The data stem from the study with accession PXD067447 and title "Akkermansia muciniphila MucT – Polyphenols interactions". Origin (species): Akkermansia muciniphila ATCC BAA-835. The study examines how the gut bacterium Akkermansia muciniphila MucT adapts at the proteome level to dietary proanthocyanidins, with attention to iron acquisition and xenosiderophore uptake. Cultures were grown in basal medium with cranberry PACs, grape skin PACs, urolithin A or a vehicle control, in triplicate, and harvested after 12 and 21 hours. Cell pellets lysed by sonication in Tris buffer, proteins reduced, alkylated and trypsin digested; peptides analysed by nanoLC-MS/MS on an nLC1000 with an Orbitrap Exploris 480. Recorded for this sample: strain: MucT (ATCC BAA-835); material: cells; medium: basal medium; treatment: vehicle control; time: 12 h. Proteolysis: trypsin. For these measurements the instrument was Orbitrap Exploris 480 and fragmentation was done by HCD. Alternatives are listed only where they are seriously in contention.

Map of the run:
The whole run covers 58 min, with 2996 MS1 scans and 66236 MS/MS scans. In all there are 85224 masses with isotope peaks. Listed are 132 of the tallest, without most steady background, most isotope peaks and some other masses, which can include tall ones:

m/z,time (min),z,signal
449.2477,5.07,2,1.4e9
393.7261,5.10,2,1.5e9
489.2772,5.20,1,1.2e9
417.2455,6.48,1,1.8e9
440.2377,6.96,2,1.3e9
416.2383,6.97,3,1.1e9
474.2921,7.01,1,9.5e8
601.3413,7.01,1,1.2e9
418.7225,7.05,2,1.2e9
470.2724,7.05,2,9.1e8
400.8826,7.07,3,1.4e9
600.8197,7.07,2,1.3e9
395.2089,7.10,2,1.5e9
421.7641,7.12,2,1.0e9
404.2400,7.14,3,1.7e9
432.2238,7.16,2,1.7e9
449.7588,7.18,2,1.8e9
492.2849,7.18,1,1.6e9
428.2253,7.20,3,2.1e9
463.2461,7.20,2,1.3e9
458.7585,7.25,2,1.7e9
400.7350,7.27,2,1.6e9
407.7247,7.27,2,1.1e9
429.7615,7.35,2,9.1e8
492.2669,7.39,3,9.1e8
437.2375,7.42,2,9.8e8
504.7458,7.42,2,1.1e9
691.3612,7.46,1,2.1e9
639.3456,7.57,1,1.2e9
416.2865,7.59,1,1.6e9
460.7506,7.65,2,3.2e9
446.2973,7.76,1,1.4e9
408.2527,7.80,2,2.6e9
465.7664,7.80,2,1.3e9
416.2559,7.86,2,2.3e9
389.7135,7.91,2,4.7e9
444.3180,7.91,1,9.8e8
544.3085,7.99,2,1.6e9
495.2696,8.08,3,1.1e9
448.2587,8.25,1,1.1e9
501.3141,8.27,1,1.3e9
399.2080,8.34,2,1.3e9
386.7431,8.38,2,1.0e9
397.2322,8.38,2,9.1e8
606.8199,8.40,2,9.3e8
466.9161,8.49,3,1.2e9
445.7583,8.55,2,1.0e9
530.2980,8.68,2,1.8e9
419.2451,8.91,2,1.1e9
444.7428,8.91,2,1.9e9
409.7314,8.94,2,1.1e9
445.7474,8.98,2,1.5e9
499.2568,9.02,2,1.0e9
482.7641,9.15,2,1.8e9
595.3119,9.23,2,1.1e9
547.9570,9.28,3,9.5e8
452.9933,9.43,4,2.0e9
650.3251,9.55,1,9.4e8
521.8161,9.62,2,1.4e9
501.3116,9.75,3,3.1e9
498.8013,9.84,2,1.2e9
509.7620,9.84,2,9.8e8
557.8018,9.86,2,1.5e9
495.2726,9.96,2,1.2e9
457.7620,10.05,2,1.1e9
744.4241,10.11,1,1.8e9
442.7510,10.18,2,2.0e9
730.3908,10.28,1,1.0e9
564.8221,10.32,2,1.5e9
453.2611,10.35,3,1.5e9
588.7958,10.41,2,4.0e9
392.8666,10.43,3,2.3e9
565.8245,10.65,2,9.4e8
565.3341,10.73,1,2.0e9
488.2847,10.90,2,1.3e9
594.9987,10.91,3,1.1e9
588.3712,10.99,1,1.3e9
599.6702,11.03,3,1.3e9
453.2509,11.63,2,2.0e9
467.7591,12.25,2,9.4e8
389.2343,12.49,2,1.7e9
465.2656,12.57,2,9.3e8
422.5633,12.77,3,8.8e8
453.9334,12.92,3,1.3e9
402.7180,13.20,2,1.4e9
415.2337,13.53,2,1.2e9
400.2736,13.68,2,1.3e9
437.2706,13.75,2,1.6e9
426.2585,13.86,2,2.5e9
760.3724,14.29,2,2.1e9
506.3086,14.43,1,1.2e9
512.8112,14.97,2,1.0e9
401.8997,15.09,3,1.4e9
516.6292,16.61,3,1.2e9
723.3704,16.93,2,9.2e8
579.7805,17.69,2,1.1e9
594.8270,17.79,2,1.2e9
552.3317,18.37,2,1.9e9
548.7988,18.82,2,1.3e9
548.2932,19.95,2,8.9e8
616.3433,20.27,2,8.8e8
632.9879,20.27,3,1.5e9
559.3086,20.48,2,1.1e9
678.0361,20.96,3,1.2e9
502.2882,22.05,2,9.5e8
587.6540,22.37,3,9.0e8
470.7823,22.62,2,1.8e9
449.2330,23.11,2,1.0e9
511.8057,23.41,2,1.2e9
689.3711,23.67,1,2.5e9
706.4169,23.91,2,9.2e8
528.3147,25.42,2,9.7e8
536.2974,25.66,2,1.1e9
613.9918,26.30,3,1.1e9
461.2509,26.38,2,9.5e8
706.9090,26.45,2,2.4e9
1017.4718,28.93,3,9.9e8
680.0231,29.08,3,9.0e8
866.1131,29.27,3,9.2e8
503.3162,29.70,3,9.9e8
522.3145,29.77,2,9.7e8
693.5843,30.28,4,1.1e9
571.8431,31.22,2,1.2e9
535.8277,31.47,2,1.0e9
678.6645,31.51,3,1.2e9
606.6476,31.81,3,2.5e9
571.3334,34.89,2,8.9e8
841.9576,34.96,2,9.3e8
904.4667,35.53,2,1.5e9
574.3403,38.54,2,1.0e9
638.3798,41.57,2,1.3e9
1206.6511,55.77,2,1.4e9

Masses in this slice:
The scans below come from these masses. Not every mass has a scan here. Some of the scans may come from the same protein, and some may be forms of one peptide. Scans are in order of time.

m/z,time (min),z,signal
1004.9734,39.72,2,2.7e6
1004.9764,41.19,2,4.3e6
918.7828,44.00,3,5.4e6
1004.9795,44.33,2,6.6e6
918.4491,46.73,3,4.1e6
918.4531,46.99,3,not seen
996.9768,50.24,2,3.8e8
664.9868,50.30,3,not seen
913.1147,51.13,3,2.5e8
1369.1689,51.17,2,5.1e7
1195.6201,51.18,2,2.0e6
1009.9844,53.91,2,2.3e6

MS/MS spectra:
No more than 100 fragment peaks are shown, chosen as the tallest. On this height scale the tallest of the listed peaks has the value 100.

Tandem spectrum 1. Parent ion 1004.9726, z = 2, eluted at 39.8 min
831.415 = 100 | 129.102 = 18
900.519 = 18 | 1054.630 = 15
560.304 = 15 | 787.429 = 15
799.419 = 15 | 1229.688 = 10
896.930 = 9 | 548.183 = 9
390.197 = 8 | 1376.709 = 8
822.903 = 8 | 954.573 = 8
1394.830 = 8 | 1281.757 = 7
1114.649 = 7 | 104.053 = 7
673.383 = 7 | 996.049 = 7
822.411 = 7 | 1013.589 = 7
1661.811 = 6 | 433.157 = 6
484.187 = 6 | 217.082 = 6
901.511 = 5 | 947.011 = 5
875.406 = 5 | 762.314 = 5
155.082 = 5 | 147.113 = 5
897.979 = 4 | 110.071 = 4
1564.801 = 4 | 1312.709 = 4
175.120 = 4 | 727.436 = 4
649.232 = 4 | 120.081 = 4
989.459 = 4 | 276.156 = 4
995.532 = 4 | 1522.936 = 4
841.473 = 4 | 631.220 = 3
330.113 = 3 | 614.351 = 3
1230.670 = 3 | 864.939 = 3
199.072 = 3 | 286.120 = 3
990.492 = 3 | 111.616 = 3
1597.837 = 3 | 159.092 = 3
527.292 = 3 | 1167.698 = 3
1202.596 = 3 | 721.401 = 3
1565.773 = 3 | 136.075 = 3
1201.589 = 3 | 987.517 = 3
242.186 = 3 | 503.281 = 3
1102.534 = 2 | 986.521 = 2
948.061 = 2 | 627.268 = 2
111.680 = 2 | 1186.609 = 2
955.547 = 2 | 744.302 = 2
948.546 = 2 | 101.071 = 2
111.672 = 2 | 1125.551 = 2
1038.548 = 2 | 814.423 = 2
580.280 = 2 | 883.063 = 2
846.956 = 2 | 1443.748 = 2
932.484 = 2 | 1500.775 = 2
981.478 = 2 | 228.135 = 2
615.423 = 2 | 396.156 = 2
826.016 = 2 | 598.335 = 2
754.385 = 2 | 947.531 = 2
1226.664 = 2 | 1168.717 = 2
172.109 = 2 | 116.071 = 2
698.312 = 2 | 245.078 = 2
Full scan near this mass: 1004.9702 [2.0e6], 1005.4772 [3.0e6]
Peak labels:
y_15²⁺	831.415
y_1-H2O	129.102
y_8	900.519
y_5	560.304
y_7	787.429
y_15-CH4SO²⁺	799.419
y_11	1229.688
y_16²⁺	896.930
internal PGM(+15.99)MD	548.183
y_3	390.197
y_15-NH3²⁺	822.903
y_10	1114.649
imm. M	104.053
y_6	673.383
y_15-H2O²⁺	822.411
y_9	1013.589
y_15	1661.811
internal MPGM(+15.99)	433.157
b_5-H2O	484.187
b_2	217.082
internal PG	155.082
y_1	147.113
b_6	649.232
y_2	276.156
b_6-H2O	631.220
b_3-H2O	330.113
y_16-CH4SO²⁺	864.939
b_2-H2O	199.072
internal MPG	286.120
y_4	503.281
y_13-CH4SO	1443.748
y_14-CH4SO	1500.775
internal LN	228.135
y_13²⁺	754.385
Sequence: ESMPGM(+15.99)MDTILNLGLNEK (moderate); or ESMPGMM(+15.99)DTILNLGLNEK (very weak)
The fragments leave the site open.
Source protein: Pyruvate, phosphate dikinase (Amuc_1974, B2UNS1)

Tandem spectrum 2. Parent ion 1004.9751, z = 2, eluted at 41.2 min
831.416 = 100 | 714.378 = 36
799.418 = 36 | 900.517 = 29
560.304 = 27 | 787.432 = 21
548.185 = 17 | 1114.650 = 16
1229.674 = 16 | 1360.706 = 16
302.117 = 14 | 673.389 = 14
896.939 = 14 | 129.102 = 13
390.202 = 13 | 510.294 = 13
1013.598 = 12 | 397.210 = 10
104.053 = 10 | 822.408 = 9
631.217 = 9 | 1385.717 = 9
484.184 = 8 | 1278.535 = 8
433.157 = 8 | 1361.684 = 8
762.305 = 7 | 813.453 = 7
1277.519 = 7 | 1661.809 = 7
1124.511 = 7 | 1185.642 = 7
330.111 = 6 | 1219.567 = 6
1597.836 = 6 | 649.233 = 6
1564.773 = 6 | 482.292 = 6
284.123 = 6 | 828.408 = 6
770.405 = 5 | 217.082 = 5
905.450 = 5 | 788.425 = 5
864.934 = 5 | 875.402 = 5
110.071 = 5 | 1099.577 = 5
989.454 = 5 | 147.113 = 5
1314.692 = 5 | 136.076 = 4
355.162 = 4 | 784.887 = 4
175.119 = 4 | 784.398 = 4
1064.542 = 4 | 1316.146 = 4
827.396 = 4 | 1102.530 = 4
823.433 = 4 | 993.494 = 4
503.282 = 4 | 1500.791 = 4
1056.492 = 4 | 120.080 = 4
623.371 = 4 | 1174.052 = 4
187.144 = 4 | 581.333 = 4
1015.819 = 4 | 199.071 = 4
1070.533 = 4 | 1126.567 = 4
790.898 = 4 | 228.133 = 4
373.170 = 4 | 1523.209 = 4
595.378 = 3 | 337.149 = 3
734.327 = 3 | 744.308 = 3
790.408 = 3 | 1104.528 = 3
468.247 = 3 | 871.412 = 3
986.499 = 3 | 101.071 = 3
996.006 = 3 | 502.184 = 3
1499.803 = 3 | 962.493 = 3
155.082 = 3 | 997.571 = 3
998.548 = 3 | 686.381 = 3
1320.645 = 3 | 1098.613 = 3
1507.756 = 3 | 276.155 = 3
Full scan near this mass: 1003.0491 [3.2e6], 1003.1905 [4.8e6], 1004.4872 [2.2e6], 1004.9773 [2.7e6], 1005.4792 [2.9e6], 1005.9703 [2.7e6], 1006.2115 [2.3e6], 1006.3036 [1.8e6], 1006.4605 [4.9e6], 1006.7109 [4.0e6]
Peak labels:
y_15²⁺	831.416
y_15-CH4SO²⁺	799.418
y_8	900.517
y_5	560.304
y_7	787.432
internal PGM(+15.99)MD	548.185
y_10	1114.650
y_11	1229.674
y_12	1360.706
internal PGM(+15.99)	302.117
y_6	673.389
y_16²⁺	896.939
y_1-H2O	129.102
y_3	390.202
y_9	1013.598
imm. M	104.053
y_15-H2O²⁺	822.408
b_6-H2O	631.217
b_5-H2O	484.184
internal MPGM(+15.99)	433.157
b_3-H2O	330.111
y_15-CH4SO	1597.836
b_6	649.233
y_14	1564.773
y_7-NH3	770.405
b_2	217.082
y_16-CH4SO²⁺	864.934
y_1	147.113
y_4	503.282
b_2-H2O	199.071
internal LN	228.133
y_3-NH3	373.170
internal PG	155.082
y_13	1507.756
y_2	276.155
Sequence: ESMPGM(+15.99)MDTILNLGLNEK (very strong)
Source protein: Pyruvate, phosphate dikinase (Amuc_1974, B2UNS1)

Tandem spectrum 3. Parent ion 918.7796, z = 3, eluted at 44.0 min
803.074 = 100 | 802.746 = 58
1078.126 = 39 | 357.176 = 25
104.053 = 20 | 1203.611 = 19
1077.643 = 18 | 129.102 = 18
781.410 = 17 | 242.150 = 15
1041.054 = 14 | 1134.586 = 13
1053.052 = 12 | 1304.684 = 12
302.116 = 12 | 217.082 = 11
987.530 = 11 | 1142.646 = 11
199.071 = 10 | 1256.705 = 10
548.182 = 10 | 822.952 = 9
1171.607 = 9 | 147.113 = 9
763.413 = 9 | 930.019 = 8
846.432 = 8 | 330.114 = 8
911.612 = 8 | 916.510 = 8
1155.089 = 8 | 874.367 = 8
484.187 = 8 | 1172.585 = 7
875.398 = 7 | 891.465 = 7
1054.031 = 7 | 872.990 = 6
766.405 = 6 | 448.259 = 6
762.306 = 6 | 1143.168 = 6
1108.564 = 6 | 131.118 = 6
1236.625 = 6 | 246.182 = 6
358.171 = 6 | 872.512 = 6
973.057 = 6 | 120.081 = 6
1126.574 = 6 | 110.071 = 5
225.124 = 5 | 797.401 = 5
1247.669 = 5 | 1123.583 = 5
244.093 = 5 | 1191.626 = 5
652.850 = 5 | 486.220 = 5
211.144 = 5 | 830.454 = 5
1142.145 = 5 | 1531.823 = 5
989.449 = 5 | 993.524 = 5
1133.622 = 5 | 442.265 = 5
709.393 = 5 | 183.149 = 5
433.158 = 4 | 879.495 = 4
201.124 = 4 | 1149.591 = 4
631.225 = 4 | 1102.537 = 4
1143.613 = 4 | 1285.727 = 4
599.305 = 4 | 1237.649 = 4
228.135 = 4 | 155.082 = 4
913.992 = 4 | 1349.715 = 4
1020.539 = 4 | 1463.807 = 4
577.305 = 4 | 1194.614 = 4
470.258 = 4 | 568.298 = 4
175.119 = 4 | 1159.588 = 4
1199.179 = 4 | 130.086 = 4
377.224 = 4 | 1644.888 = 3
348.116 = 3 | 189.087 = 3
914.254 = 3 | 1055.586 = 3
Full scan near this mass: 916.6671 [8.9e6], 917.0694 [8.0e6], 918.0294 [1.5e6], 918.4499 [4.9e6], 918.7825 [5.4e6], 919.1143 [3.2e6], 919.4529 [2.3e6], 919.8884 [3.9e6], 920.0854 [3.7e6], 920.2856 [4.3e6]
Peak labels:
y_22³⁺ 13C	803.074
y_22³⁺	802.746
internal LNE	357.176
imm. M	104.053
y_22²⁺	1203.611
y_1-H2O	129.102
y_10	1134.586
y_19²⁺	1053.052
y_12	1304.684
internal PGM(+15.99)	302.116
b_2	217.082
y_18²⁺	987.530
b_2-H2O	199.071
internal PGM(+15.99)MD	548.182
y_15²⁺	822.952
y_22-CH4SO²⁺	1171.607
y_1	147.113
y_7	763.413
y_17²⁺	930.019
b_3-H2O	330.114
y_21²⁺	1155.089
b_5-H2O	484.187
y_14²⁺	766.405
y_4	448.259
y_2	246.182
y_20²⁺	1126.574
y_11	1247.669
y_12²⁺	652.850
y_14	1531.823
internal TILN	442.265
y_13²⁺	709.393
internal MPGM(+15.99)	433.158
y_16²⁺	879.495
b_6-H2O	631.225
y_9	1020.539
y_5	577.305
y_22-H2O²⁺	1194.614
y_1-NH3	130.086
y_3	377.224
y_15	1644.888
b_3	348.116
a_2	189.087
Sequence: ESMPGM(+15.99)MDTILNLGLNEKSVEAMVK selected as M+1 (very strong)
Source protein: Pyruvate, phosphate dikinase (Amuc_1974, B2UNS1)

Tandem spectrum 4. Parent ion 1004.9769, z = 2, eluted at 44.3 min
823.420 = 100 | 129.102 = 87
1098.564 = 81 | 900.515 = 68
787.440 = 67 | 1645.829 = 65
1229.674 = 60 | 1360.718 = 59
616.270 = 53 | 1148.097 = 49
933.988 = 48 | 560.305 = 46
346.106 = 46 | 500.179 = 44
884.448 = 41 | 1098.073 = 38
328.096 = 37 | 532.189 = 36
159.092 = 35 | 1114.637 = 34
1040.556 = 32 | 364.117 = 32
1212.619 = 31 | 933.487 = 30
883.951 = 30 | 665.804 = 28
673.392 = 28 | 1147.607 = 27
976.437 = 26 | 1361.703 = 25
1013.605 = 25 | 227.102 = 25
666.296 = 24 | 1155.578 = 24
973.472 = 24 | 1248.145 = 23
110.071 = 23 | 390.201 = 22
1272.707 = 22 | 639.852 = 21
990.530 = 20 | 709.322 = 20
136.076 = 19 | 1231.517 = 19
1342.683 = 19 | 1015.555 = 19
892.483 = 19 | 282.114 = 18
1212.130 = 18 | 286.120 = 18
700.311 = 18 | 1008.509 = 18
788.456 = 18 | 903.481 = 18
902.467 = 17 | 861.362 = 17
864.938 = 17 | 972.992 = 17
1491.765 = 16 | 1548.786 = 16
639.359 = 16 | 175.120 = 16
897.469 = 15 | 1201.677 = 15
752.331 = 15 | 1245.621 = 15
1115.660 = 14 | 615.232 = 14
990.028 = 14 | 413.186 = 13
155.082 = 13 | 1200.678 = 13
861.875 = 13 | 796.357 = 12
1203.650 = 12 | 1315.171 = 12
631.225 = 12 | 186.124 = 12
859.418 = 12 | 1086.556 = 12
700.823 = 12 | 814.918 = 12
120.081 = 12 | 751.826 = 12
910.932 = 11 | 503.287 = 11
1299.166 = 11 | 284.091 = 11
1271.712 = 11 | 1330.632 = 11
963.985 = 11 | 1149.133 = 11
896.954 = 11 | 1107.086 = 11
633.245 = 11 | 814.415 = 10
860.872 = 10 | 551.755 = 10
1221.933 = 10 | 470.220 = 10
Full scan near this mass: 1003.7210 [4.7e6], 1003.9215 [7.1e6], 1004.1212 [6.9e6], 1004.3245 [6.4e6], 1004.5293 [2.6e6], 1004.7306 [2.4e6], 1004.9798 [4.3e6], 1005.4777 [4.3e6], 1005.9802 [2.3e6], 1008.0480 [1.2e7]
The same precursor as scan 2, but 3 min later. A modification may sit on another residue here, which would move the fragments between the two sites. Recurring here: scan 2's y_5, y_6, y_7, y_8, y_9, y_10, y_11 and y_12.
Peak labels:
y_15²⁺	823.420
y_1-H2O	129.102
y_8	900.515
y_7	787.440
y_15	1645.829
y_11	1229.674
y_12	1360.718
y_5	560.305
b_3-H2O	346.106
b_5-H2O	500.179
internal PGMMD	532.189
y_10	1114.637
b_3	364.117
y_6	673.392
y_9	1013.605
y_3	390.201
y_12-H2O	1342.683
internal PGM	286.120
y_13	1491.765
y_14	1548.786
b_6-H2O	631.225
y_15-NH3²⁺	814.918
y_4	503.287
y_15-H2O²⁺	814.415
Sequence: ESM(+15.99)PGMMDTILNLGLNEK (very strong)
Source protein: Pyruvate, phosphate dikinase (Amuc_1974, B2UNS1)

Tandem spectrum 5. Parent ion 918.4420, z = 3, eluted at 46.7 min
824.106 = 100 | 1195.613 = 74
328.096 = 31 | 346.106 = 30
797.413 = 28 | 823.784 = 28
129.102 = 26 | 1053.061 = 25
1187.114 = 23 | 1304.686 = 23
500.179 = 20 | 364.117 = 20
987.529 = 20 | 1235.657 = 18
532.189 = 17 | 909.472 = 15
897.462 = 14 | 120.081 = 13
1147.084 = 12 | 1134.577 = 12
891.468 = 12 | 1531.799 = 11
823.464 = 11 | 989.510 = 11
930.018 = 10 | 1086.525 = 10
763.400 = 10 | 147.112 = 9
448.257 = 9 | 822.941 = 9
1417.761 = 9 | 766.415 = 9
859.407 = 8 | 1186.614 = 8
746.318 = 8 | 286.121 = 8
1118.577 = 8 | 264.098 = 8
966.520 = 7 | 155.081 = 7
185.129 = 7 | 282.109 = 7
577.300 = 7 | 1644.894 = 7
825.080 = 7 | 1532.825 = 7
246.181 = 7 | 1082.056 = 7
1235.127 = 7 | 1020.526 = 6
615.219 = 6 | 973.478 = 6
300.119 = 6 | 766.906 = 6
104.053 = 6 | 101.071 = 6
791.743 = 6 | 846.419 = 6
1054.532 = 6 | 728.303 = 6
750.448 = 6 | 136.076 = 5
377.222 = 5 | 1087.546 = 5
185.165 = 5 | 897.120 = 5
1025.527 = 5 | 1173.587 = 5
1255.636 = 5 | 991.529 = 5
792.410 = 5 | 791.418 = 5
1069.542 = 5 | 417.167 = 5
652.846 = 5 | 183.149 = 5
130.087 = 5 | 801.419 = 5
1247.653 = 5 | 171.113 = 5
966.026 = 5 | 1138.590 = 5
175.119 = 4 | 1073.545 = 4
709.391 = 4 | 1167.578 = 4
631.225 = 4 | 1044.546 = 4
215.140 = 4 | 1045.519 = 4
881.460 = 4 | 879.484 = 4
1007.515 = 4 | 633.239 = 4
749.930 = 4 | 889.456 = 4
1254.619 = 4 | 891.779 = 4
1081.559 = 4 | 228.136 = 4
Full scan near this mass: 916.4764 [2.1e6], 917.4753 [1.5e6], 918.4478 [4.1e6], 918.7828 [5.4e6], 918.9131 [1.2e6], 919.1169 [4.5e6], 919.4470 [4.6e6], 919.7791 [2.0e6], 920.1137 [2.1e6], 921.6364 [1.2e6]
Compared with scan 4, this peptide measures about 744.36 Da heavier. The peaks in common include scan 4's b_3. Moved by the same mass: that scan's y_3 to 1134.577 (y_10 here), y_4 to 1247.653 (y_11 here), y_5 to 1304.686 (y_12 here), y_6 to 1417.761 (y_13 here), y_7 to 1531.799 (y_14 here).
Peak labels:
y_22²⁺	1195.613
b_3-H2O	346.106
y_22³⁺	797.413
y_1-H2O	129.102
y_19²⁺	1053.061
y_22-NH3²⁺	1187.114
y_12	1304.686
b_5-H2O	500.179
b_3	364.117
y_18²⁺	987.529
internal PGMMD	532.189
y_21²⁺	1147.084
y_10	1134.577
y_14	1531.799
y_17²⁺	930.018
y_7	763.400
y_1	147.112
y_4	448.257
y_15²⁺	822.941
y_13	1417.761
y_14²⁺	766.415
y_22-H2O²⁺	1186.614
internal PGM	286.121
y_20²⁺	1118.577
internal PG	155.081
y_5	577.300
y_15	1644.894
y_2	246.181
y_9	1020.526
b_3-CH4SO	300.119
imm. M	104.053
y_23³⁺	846.419
y_3	377.222
y_12²⁺	652.846
y_1-NH3	130.087
y_11	1247.653
internal LG	171.113
y_13²⁺	709.391
b_6-H2O	631.225
y_19-NH3²⁺	1044.546
internal TI	215.140
y_16²⁺	879.484
internal PGMMDT	633.239
internal LN	228.136
Sequence: ESM(+15.99)PGMMDTILNLGLNEKSVEAMVK (strong)
Source protein: Pyruvate, phosphate dikinase (Amuc_1974, B2UNS1)

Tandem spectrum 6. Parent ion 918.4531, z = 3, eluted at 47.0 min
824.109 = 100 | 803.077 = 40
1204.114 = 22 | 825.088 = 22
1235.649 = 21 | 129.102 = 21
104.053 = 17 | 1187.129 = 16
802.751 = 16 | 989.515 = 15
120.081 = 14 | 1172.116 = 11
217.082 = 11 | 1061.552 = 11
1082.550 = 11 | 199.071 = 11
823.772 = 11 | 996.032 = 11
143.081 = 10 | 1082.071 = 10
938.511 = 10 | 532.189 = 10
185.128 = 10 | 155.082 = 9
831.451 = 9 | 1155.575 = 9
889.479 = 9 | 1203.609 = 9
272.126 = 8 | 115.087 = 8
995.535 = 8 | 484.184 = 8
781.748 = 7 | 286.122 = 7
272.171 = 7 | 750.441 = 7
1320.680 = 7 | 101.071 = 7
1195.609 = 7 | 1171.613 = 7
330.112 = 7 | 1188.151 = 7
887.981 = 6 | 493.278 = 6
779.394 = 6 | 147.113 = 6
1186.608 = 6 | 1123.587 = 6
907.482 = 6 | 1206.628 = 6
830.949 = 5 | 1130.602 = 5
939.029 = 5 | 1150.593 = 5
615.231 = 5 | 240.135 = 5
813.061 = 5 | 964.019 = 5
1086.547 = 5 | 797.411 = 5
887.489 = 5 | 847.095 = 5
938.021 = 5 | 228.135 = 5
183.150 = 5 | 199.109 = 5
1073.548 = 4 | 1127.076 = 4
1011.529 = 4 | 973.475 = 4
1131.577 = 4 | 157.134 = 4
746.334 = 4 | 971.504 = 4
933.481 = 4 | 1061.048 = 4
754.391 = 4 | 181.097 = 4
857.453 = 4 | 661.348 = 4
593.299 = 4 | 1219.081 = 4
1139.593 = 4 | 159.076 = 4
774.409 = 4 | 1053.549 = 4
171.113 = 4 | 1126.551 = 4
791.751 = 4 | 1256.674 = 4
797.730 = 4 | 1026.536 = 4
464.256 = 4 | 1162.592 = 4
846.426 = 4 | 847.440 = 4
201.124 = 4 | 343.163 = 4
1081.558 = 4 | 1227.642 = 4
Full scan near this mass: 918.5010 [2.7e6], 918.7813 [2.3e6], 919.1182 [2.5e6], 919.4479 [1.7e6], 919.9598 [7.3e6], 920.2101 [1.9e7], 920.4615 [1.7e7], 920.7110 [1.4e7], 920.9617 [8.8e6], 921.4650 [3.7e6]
Against scan 2, the neutral mass is about 744.40 Da heavier. The peaks in common include that scan's b_2 and y_1. Shifted by that mass, divided by the ion's charge: that scan's y_15²⁺ to 1203.609 (y_22²⁺ here).
Peak labels:
y_22²⁺ 13C	1204.114
y_1-H2O	129.102
imm. M	104.053
y_22-CH4SO²⁺ 13C	1172.116
b_2	217.082
b_2-H2O	199.071
y_18²⁺ 13C	996.032
y_15²⁺ 13C	831.451
y_8-H2O	889.479
y_22²⁺	1203.609
y_18²⁺	995.535
b_5-H2O	484.184
y_12	1320.680
y_22-CH4SO²⁺	1171.613
b_3-H2O	330.112
y_7	779.394
y_1	147.113
y_8	907.482
y_15²⁺	830.949
y_10	1150.593
b_6-H2O	615.231
y_16²⁺	887.489
y_17²⁺	938.021
y_19²⁺	1061.048
y_5	593.299
y_14²⁺	774.409
y_20²⁺	1126.551
y_4	464.256
y_23³⁺	846.426
Sequence: ESMPGMMDTILNLGLNEKSVEAM(+15.99)VK (strong)
Source protein: Pyruvate, phosphate dikinase (Amuc_1974, B2UNS1)

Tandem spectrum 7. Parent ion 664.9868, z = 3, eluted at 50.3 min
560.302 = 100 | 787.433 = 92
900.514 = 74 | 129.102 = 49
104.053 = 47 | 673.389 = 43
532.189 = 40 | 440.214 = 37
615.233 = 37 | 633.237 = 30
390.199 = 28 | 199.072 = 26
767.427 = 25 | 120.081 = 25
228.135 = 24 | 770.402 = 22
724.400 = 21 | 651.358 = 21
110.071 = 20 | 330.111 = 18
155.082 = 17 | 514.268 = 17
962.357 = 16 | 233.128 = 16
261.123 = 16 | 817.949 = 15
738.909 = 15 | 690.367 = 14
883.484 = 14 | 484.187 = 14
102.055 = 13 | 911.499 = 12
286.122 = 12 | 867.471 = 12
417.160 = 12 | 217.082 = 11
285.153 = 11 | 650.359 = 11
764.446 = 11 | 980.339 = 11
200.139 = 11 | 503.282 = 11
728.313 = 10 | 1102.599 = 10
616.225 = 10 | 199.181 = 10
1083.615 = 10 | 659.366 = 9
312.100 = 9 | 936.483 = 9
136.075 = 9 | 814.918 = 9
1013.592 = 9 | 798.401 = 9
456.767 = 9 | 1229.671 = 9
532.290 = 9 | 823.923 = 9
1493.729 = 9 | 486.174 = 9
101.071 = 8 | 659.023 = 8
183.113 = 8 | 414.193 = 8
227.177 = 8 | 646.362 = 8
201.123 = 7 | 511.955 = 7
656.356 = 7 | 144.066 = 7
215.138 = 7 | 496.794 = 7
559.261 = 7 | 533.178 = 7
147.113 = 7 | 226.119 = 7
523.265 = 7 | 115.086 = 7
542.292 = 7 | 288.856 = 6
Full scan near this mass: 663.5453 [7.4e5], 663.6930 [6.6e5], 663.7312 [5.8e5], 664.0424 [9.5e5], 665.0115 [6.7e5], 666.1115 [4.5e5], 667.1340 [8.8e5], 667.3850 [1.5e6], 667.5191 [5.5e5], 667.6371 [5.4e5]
Relative to scan 2, this peptide measures about 16.00 Da lighter. Recurring here: that scan's y_3, y_4, y_5, y_6, y_7, y_8, y_9 and y_11. Moved by the same mass: scan 2's b_6 to 633.237.
Peak labels:
y_5	560.302
y_7	787.433
y_8	900.514
y_1-H2O	129.102
imm. M	104.053
y_6	673.389
internal PGMMD	532.189
b_6-H2O	615.233
b_6	633.237
y_3	390.199
b_2-H2O	199.072
internal LN	228.135
y_7-NH3	770.402
b_3-H2O	330.111
internal PG	155.082
y_8-NH3	883.484
b_5-H2O	484.187
a_1	102.055
internal MPG	286.122
internal MPGM	417.160
b_2	217.082
internal LN-CO	200.139
y_4	503.282
internal IL-CO	199.181
y_9	1013.592
y_11	1229.671
internal IL	227.177
y_6-NH3	656.356
internal TI	215.138
y_1	147.113
y_5-H2O	542.292
Sequence: ESMPGMMDTILNLGLNEK (very strong)
Source protein: Pyruvate, phosphate dikinase (Amuc_1974, B2UNS1)

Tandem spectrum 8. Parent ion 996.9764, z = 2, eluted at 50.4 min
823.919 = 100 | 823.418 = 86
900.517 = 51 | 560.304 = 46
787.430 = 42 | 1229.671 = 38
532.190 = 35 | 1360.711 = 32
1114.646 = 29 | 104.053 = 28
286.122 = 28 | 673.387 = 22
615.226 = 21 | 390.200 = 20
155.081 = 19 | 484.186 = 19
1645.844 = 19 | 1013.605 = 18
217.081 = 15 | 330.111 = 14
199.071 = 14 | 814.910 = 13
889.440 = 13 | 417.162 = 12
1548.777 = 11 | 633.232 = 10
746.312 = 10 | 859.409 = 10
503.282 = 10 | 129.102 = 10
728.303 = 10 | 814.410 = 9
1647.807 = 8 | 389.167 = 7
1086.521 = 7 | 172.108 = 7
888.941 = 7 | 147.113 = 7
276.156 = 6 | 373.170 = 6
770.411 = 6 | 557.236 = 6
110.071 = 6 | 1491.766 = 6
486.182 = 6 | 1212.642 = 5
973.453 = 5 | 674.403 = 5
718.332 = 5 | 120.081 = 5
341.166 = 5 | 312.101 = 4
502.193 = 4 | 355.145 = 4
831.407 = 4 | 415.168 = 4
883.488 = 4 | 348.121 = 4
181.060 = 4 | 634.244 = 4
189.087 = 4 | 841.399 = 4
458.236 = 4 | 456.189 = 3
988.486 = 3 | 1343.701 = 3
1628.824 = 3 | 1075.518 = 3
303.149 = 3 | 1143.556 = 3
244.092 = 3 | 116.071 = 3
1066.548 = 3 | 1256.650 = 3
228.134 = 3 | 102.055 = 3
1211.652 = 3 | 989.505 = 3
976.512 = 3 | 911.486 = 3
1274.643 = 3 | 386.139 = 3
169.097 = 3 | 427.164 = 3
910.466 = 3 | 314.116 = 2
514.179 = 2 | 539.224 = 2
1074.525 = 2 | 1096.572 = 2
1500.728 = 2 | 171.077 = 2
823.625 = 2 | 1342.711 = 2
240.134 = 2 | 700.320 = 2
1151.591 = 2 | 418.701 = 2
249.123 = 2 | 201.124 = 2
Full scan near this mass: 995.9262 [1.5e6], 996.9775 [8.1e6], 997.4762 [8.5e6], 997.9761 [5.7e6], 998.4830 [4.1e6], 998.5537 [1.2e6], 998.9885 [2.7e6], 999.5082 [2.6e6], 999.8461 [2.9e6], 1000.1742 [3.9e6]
Same neutral mass as scan 7, at another charge and at about the same time. Shared peaks include scan 7's y_3, y_4, y_5, y_6, y_7, y_8, y_9 and y_11.
Peak labels:
y_15²⁺ 13C	823.919
y_15²⁺	823.418
y_8	900.517
y_5	560.304
y_7	787.430
y_11	1229.671
internal PGMMD	532.190
y_12	1360.711
y_10	1114.646
imm. M	104.053
internal MPG	286.122
y_6	673.387
b_6-H2O	615.226
y_3	390.200
internal PG	155.081
b_5-H2O	484.186
y_15	1645.844
y_9	1013.605
b_2	217.081
b_3-H2O	330.111
b_2-H2O	199.071
y_15-NH3²⁺	814.910
y_16²⁺ 13C	889.440
internal MPGM	417.162
y_14	1548.777
b_6	633.232
y_4	503.282
y_1-H2O	129.102
y_15-H2O²⁺	814.410
y_16²⁺	888.941
y_1	147.113
y_2	276.156
y_3-NH3	373.170
y_7-NH3	770.411
y_13	1491.766
y_11-NH3	1212.642
b_5	502.193
y_8-NH3	883.488
b_3	348.121
a_2	189.087
y_12-NH3	1343.701
y_15-NH3	1628.824
internal NE	244.092
internal LN	228.134
a_1	102.055
y_11-H2O	1211.652
b_4-H2O	427.164
y_12-H2O	1342.711
Sequence: ESMPGMMDTILNLGLNEK (very strong)
Source protein: Pyruvate, phosphate dikinase (Amuc_1974, B2UNS1)

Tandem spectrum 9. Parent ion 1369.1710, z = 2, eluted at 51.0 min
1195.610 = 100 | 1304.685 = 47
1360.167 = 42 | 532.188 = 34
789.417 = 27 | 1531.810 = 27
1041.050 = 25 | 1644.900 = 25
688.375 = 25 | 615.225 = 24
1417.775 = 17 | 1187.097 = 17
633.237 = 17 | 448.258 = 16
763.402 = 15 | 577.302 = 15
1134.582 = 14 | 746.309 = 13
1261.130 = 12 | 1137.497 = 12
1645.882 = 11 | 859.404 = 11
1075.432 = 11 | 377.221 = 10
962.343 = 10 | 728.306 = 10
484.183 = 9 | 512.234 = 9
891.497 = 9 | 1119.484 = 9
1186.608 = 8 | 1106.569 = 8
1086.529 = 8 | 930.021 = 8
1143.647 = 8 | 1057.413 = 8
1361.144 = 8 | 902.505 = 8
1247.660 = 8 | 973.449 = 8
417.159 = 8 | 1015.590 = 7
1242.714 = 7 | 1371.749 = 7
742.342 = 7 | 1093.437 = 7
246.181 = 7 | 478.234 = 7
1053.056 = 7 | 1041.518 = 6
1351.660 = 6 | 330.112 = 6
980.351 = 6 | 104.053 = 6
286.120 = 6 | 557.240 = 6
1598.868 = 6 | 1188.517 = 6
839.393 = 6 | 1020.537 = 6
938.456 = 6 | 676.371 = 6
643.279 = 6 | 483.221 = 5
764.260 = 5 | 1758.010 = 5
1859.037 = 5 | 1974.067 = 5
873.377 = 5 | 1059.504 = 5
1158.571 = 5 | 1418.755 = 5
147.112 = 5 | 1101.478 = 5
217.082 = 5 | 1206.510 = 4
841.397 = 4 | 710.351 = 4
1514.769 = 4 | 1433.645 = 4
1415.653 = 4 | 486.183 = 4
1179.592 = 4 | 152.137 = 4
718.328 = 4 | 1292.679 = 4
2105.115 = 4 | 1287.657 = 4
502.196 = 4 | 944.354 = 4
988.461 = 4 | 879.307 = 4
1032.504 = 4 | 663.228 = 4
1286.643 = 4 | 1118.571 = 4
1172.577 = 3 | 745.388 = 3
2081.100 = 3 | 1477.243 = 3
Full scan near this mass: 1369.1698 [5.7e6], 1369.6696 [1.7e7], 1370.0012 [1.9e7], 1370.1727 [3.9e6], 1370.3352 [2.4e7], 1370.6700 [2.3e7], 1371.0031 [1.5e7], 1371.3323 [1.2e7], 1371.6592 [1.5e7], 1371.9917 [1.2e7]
Against scan 5, this peptide measures about 15.98 Da lighter. Recurring here: scan 5's y_12, y_13, y_14, y_15, y_17²⁺, y_19²⁺, y_20²⁺ and y_22²⁺.
Peak labels:
y_22²⁺	1195.610
y_12	1304.685
parent-H2O²⁺	1360.167
internal PGMMD	532.188
y_14	1531.810
y_15	1644.900
b_6-H2O	615.225
y_13	1417.775
y_22-NH3²⁺	1187.097
b_6	633.237
y_4	448.258
y_7	763.402
y_5	577.302
y_10	1134.582
y_23²⁺	1261.130
b_10-H2O	1075.432
y_3	377.221
b_9-H2O	962.343
b_5-H2O	484.183
y_8	891.497
y_22-H2O²⁺	1186.608
y_17²⁺	930.021
y_11	1247.660
internal MPGM	417.159
b_10	1093.437
y_2	246.181
y_19²⁺	1053.056
b_3-H2O	330.112
b_9	980.351
imm. M	104.053
internal MPG	286.120
b_11-H2O	1188.517
y_9	1020.537
y_6	676.371
y_17	1859.037
y_18	1974.067
y_1	147.112
b_2	217.082
b_11	1206.510
y_14-NH3	1514.769
b_13	1433.645
b_13-H2O	1415.653
y_19	2105.115
y_12-NH3	1287.657
b_5	502.196
b_8	879.307
y_20²⁺	1118.571
y_7-H2O	745.388
Sequence: ESMPGMMDTILNLGLNEKSVEAMVK (very strong)
Source protein: Pyruvate, phosphate dikinase (Amuc_1974, B2UNS1)

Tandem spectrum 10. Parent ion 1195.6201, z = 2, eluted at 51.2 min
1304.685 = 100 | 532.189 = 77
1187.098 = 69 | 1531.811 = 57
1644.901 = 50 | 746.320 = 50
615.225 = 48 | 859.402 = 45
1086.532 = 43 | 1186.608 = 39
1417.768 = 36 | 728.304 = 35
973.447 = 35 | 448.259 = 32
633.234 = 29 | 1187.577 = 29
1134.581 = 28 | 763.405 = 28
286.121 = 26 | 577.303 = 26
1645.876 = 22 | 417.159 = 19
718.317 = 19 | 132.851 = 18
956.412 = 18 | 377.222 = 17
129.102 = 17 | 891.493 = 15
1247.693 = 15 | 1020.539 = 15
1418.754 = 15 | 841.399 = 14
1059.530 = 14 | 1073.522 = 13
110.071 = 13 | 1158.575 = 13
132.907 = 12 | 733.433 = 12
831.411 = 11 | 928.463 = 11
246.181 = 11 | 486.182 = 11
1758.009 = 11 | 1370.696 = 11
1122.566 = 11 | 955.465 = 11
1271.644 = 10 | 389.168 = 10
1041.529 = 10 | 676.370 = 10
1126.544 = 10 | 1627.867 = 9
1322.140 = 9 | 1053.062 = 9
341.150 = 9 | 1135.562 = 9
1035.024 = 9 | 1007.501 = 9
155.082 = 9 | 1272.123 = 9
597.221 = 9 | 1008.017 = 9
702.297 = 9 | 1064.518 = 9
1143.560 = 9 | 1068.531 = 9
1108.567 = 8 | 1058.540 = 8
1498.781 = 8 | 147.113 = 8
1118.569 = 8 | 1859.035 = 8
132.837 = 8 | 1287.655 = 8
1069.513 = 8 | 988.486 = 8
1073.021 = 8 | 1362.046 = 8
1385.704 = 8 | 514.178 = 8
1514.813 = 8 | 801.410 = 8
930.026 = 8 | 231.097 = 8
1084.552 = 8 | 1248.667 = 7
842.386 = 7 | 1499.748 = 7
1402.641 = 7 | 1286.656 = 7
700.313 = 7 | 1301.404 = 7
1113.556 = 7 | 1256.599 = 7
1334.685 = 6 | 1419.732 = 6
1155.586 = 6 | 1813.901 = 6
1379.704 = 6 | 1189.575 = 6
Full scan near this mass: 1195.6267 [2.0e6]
Compared with scan 9, the neutral mass is about 347.10 Da lighter. The peaks in common include that scan's y_12, y_13, y_14, y_15, y_17, y_17²⁺, y_19²⁺ and y_20²⁺. Shifted by that mass: scan 9's b_9 to 633.234 (b_6 here), b_10 to 746.320 (b_7 here), b_11 to 859.402 (b_8 here), b_13 to 1086.532 (b_10 here).
Peak labels:
y_12	1304.685
b_5	532.189
parent-NH3²⁺	1187.098
y_14	1531.811
y_15	1644.901
b_7	746.320
b_6-H2O	615.225
b_8	859.402
b_10	1086.532
parent-H2O²⁺	1186.608
y_13	1417.768
b_7-H2O	728.304
b_9	973.447
y_4	448.259
b_6	633.234
y_10	1134.581
y_7	763.405
b_3	286.121
y_5	577.303
b_4	417.159
b_9-NH3	956.412
y_3	377.222
y_1-H2O	129.102
y_8	891.493
y_9	1020.539
b_8-H2O	841.399
b_20²⁺ 13C	1073.522
a_8	831.411
y_2	246.181
b_13	1370.696
b_21²⁺	1122.566
a_4	389.168
y_6	676.370
b_11-NH3	1126.544
y_15-NH3	1627.867
y_19²⁺	1053.062
b_19²⁺	1007.501
b_2	155.082
b_20-NH3²⁺	1064.518
b_11	1143.560
b_10-H2O	1068.531
a_10	1058.540
y_1	147.113
y_20²⁺	1118.569
y_17	1859.035
y_12-NH3	1287.655
b_10-NH3	1069.513
b_20²⁺	1073.021
b_5-H2O	514.178
y_17²⁺	930.026
y_12-H2O	1286.656
b_21-H2O²⁺	1113.556
b_17	1813.901
Sequence: PGMMDTILNLGLNEKSVEAMVK (strong)
Source protein: Pyruvate, phosphate dikinase (Amuc_1974, B2UNS1)

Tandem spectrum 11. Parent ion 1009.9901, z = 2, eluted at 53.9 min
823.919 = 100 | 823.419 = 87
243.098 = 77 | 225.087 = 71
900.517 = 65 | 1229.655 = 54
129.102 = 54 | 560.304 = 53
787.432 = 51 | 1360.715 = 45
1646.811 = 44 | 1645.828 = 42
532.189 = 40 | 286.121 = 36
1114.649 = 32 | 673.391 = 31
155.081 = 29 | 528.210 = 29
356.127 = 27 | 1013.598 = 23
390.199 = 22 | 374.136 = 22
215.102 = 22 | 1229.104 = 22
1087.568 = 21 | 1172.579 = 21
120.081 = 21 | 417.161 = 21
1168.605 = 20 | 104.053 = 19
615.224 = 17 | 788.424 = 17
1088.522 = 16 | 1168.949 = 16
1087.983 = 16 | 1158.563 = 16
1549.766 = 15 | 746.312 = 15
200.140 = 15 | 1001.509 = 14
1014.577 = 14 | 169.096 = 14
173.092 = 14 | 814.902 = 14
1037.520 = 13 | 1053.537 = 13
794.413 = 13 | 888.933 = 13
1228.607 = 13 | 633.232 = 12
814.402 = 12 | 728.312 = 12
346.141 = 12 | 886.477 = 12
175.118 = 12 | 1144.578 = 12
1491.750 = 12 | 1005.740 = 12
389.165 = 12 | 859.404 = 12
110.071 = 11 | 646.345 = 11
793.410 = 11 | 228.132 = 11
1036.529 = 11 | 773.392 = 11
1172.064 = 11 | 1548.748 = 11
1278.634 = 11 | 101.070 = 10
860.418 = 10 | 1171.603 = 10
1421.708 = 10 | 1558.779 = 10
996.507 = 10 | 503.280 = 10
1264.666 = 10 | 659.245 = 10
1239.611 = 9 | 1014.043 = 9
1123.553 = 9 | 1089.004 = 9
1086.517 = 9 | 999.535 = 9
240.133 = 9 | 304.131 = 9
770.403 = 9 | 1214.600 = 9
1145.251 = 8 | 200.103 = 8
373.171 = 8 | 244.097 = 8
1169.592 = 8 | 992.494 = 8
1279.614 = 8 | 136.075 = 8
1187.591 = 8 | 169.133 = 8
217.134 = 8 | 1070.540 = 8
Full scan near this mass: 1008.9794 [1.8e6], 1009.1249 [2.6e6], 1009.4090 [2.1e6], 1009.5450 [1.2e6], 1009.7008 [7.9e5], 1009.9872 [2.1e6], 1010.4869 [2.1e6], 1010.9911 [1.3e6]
Against scan 7, this peptide measures about 26.03 Da heavier. The peaks in common include that scan's y_3, y_4, y_5, y_6, y_7, y_8, y_9 and y_11.
Peak labels:
y_15²⁺ 13C	823.919
y_15²⁺	823.419
b_2	243.098
b_2-H2O	225.087
y_8	900.517
y_11	1229.655
y_1-H2O	129.102
y_5	560.304
y_7	787.432
y_12	1360.715
y_15	1645.828
internal PGMMD	532.189
internal MPG	286.121
y_10	1114.649
y_6	673.391
internal PG	155.081
b_5	528.210
b_3-H2O	356.127
y_9	1013.598
y_3	390.199
b_3	374.136
a_2	215.102
internal MPGM	417.161
imm. M	104.053
internal LN-CO	200.140
y_15-NH3²⁺	814.902
y_16²⁺	888.933
y_15-H2O²⁺	814.402
a_3	346.141
y_13	1491.750
internal LN	228.132
y_4	503.280
b_6	659.245
y_7-NH3	770.403
y_3-NH3	373.171
Sequence: (+26.02)-ESMPGMMDTILNLGLNEK (strong)
Source protein: Pyruvate, phosphate dikinase (Amuc_1974, B2UNS1)

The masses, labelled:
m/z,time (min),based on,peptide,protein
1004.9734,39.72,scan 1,ESMPGM(+15.99)MDTILNLGLNEK (site uncertain),"Pyruvate, phosphate dikinase (B2UNS1)"
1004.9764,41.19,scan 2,ESMPGM(+15.99)MDTILNLGLNEK,"Pyruvate, phosphate dikinase (B2UNS1)"
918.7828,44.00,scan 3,ESMPGM(+15.99)MDTILNLGLNEKSVEAMVK selected as M+1,"Pyruvate, phosphate dikinase (B2UNS1)"
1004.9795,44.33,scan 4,ESM(+15.99)PGMMDTILNLGLNEK,"Pyruvate, phosphate dikinase (B2UNS1)"
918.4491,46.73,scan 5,ESM(+15.99)PGMMDTILNLGLNEKSVEAMVK,"Pyruvate, phosphate dikinase (B2UNS1)"
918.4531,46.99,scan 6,ESMPGMMDTILNLGLNEKSVEAM(+15.99)VK,"Pyruvate, phosphate dikinase (B2UNS1)"
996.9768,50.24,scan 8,ESMPGMMDTILNLGLNEK,"Pyruvate, phosphate dikinase (B2UNS1)"
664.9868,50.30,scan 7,ESMPGMMDTILNLGLNEK,"Pyruvate, phosphate dikinase (B2UNS1)"
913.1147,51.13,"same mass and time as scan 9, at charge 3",ESMPGMMDTILNLGLNEKSVEAMVK,"Pyruvate, phosphate dikinase (B2UNS1)"
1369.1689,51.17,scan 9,ESMPGMMDTILNLGLNEKSVEAMVK,"Pyruvate, phosphate dikinase (B2UNS1)"
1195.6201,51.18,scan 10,PGMMDTILNLGLNEKSVEAMVK,"Pyruvate, phosphate dikinase (B2UNS1)"
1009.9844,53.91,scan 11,(+26.02)-ESMPGMMDTILNLGLNEK,"Pyruvate, phosphate dikinase (B2UNS1)"

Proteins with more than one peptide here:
- Scans 1, 2, 3, 4, 5, 6, 7, 8, 9, 10 and 11: 3 peptides of Pyruvate, phosphate dikinase (Amuc_1974, B2UNS1). These scans cover residues 113-137 of its 914 residues.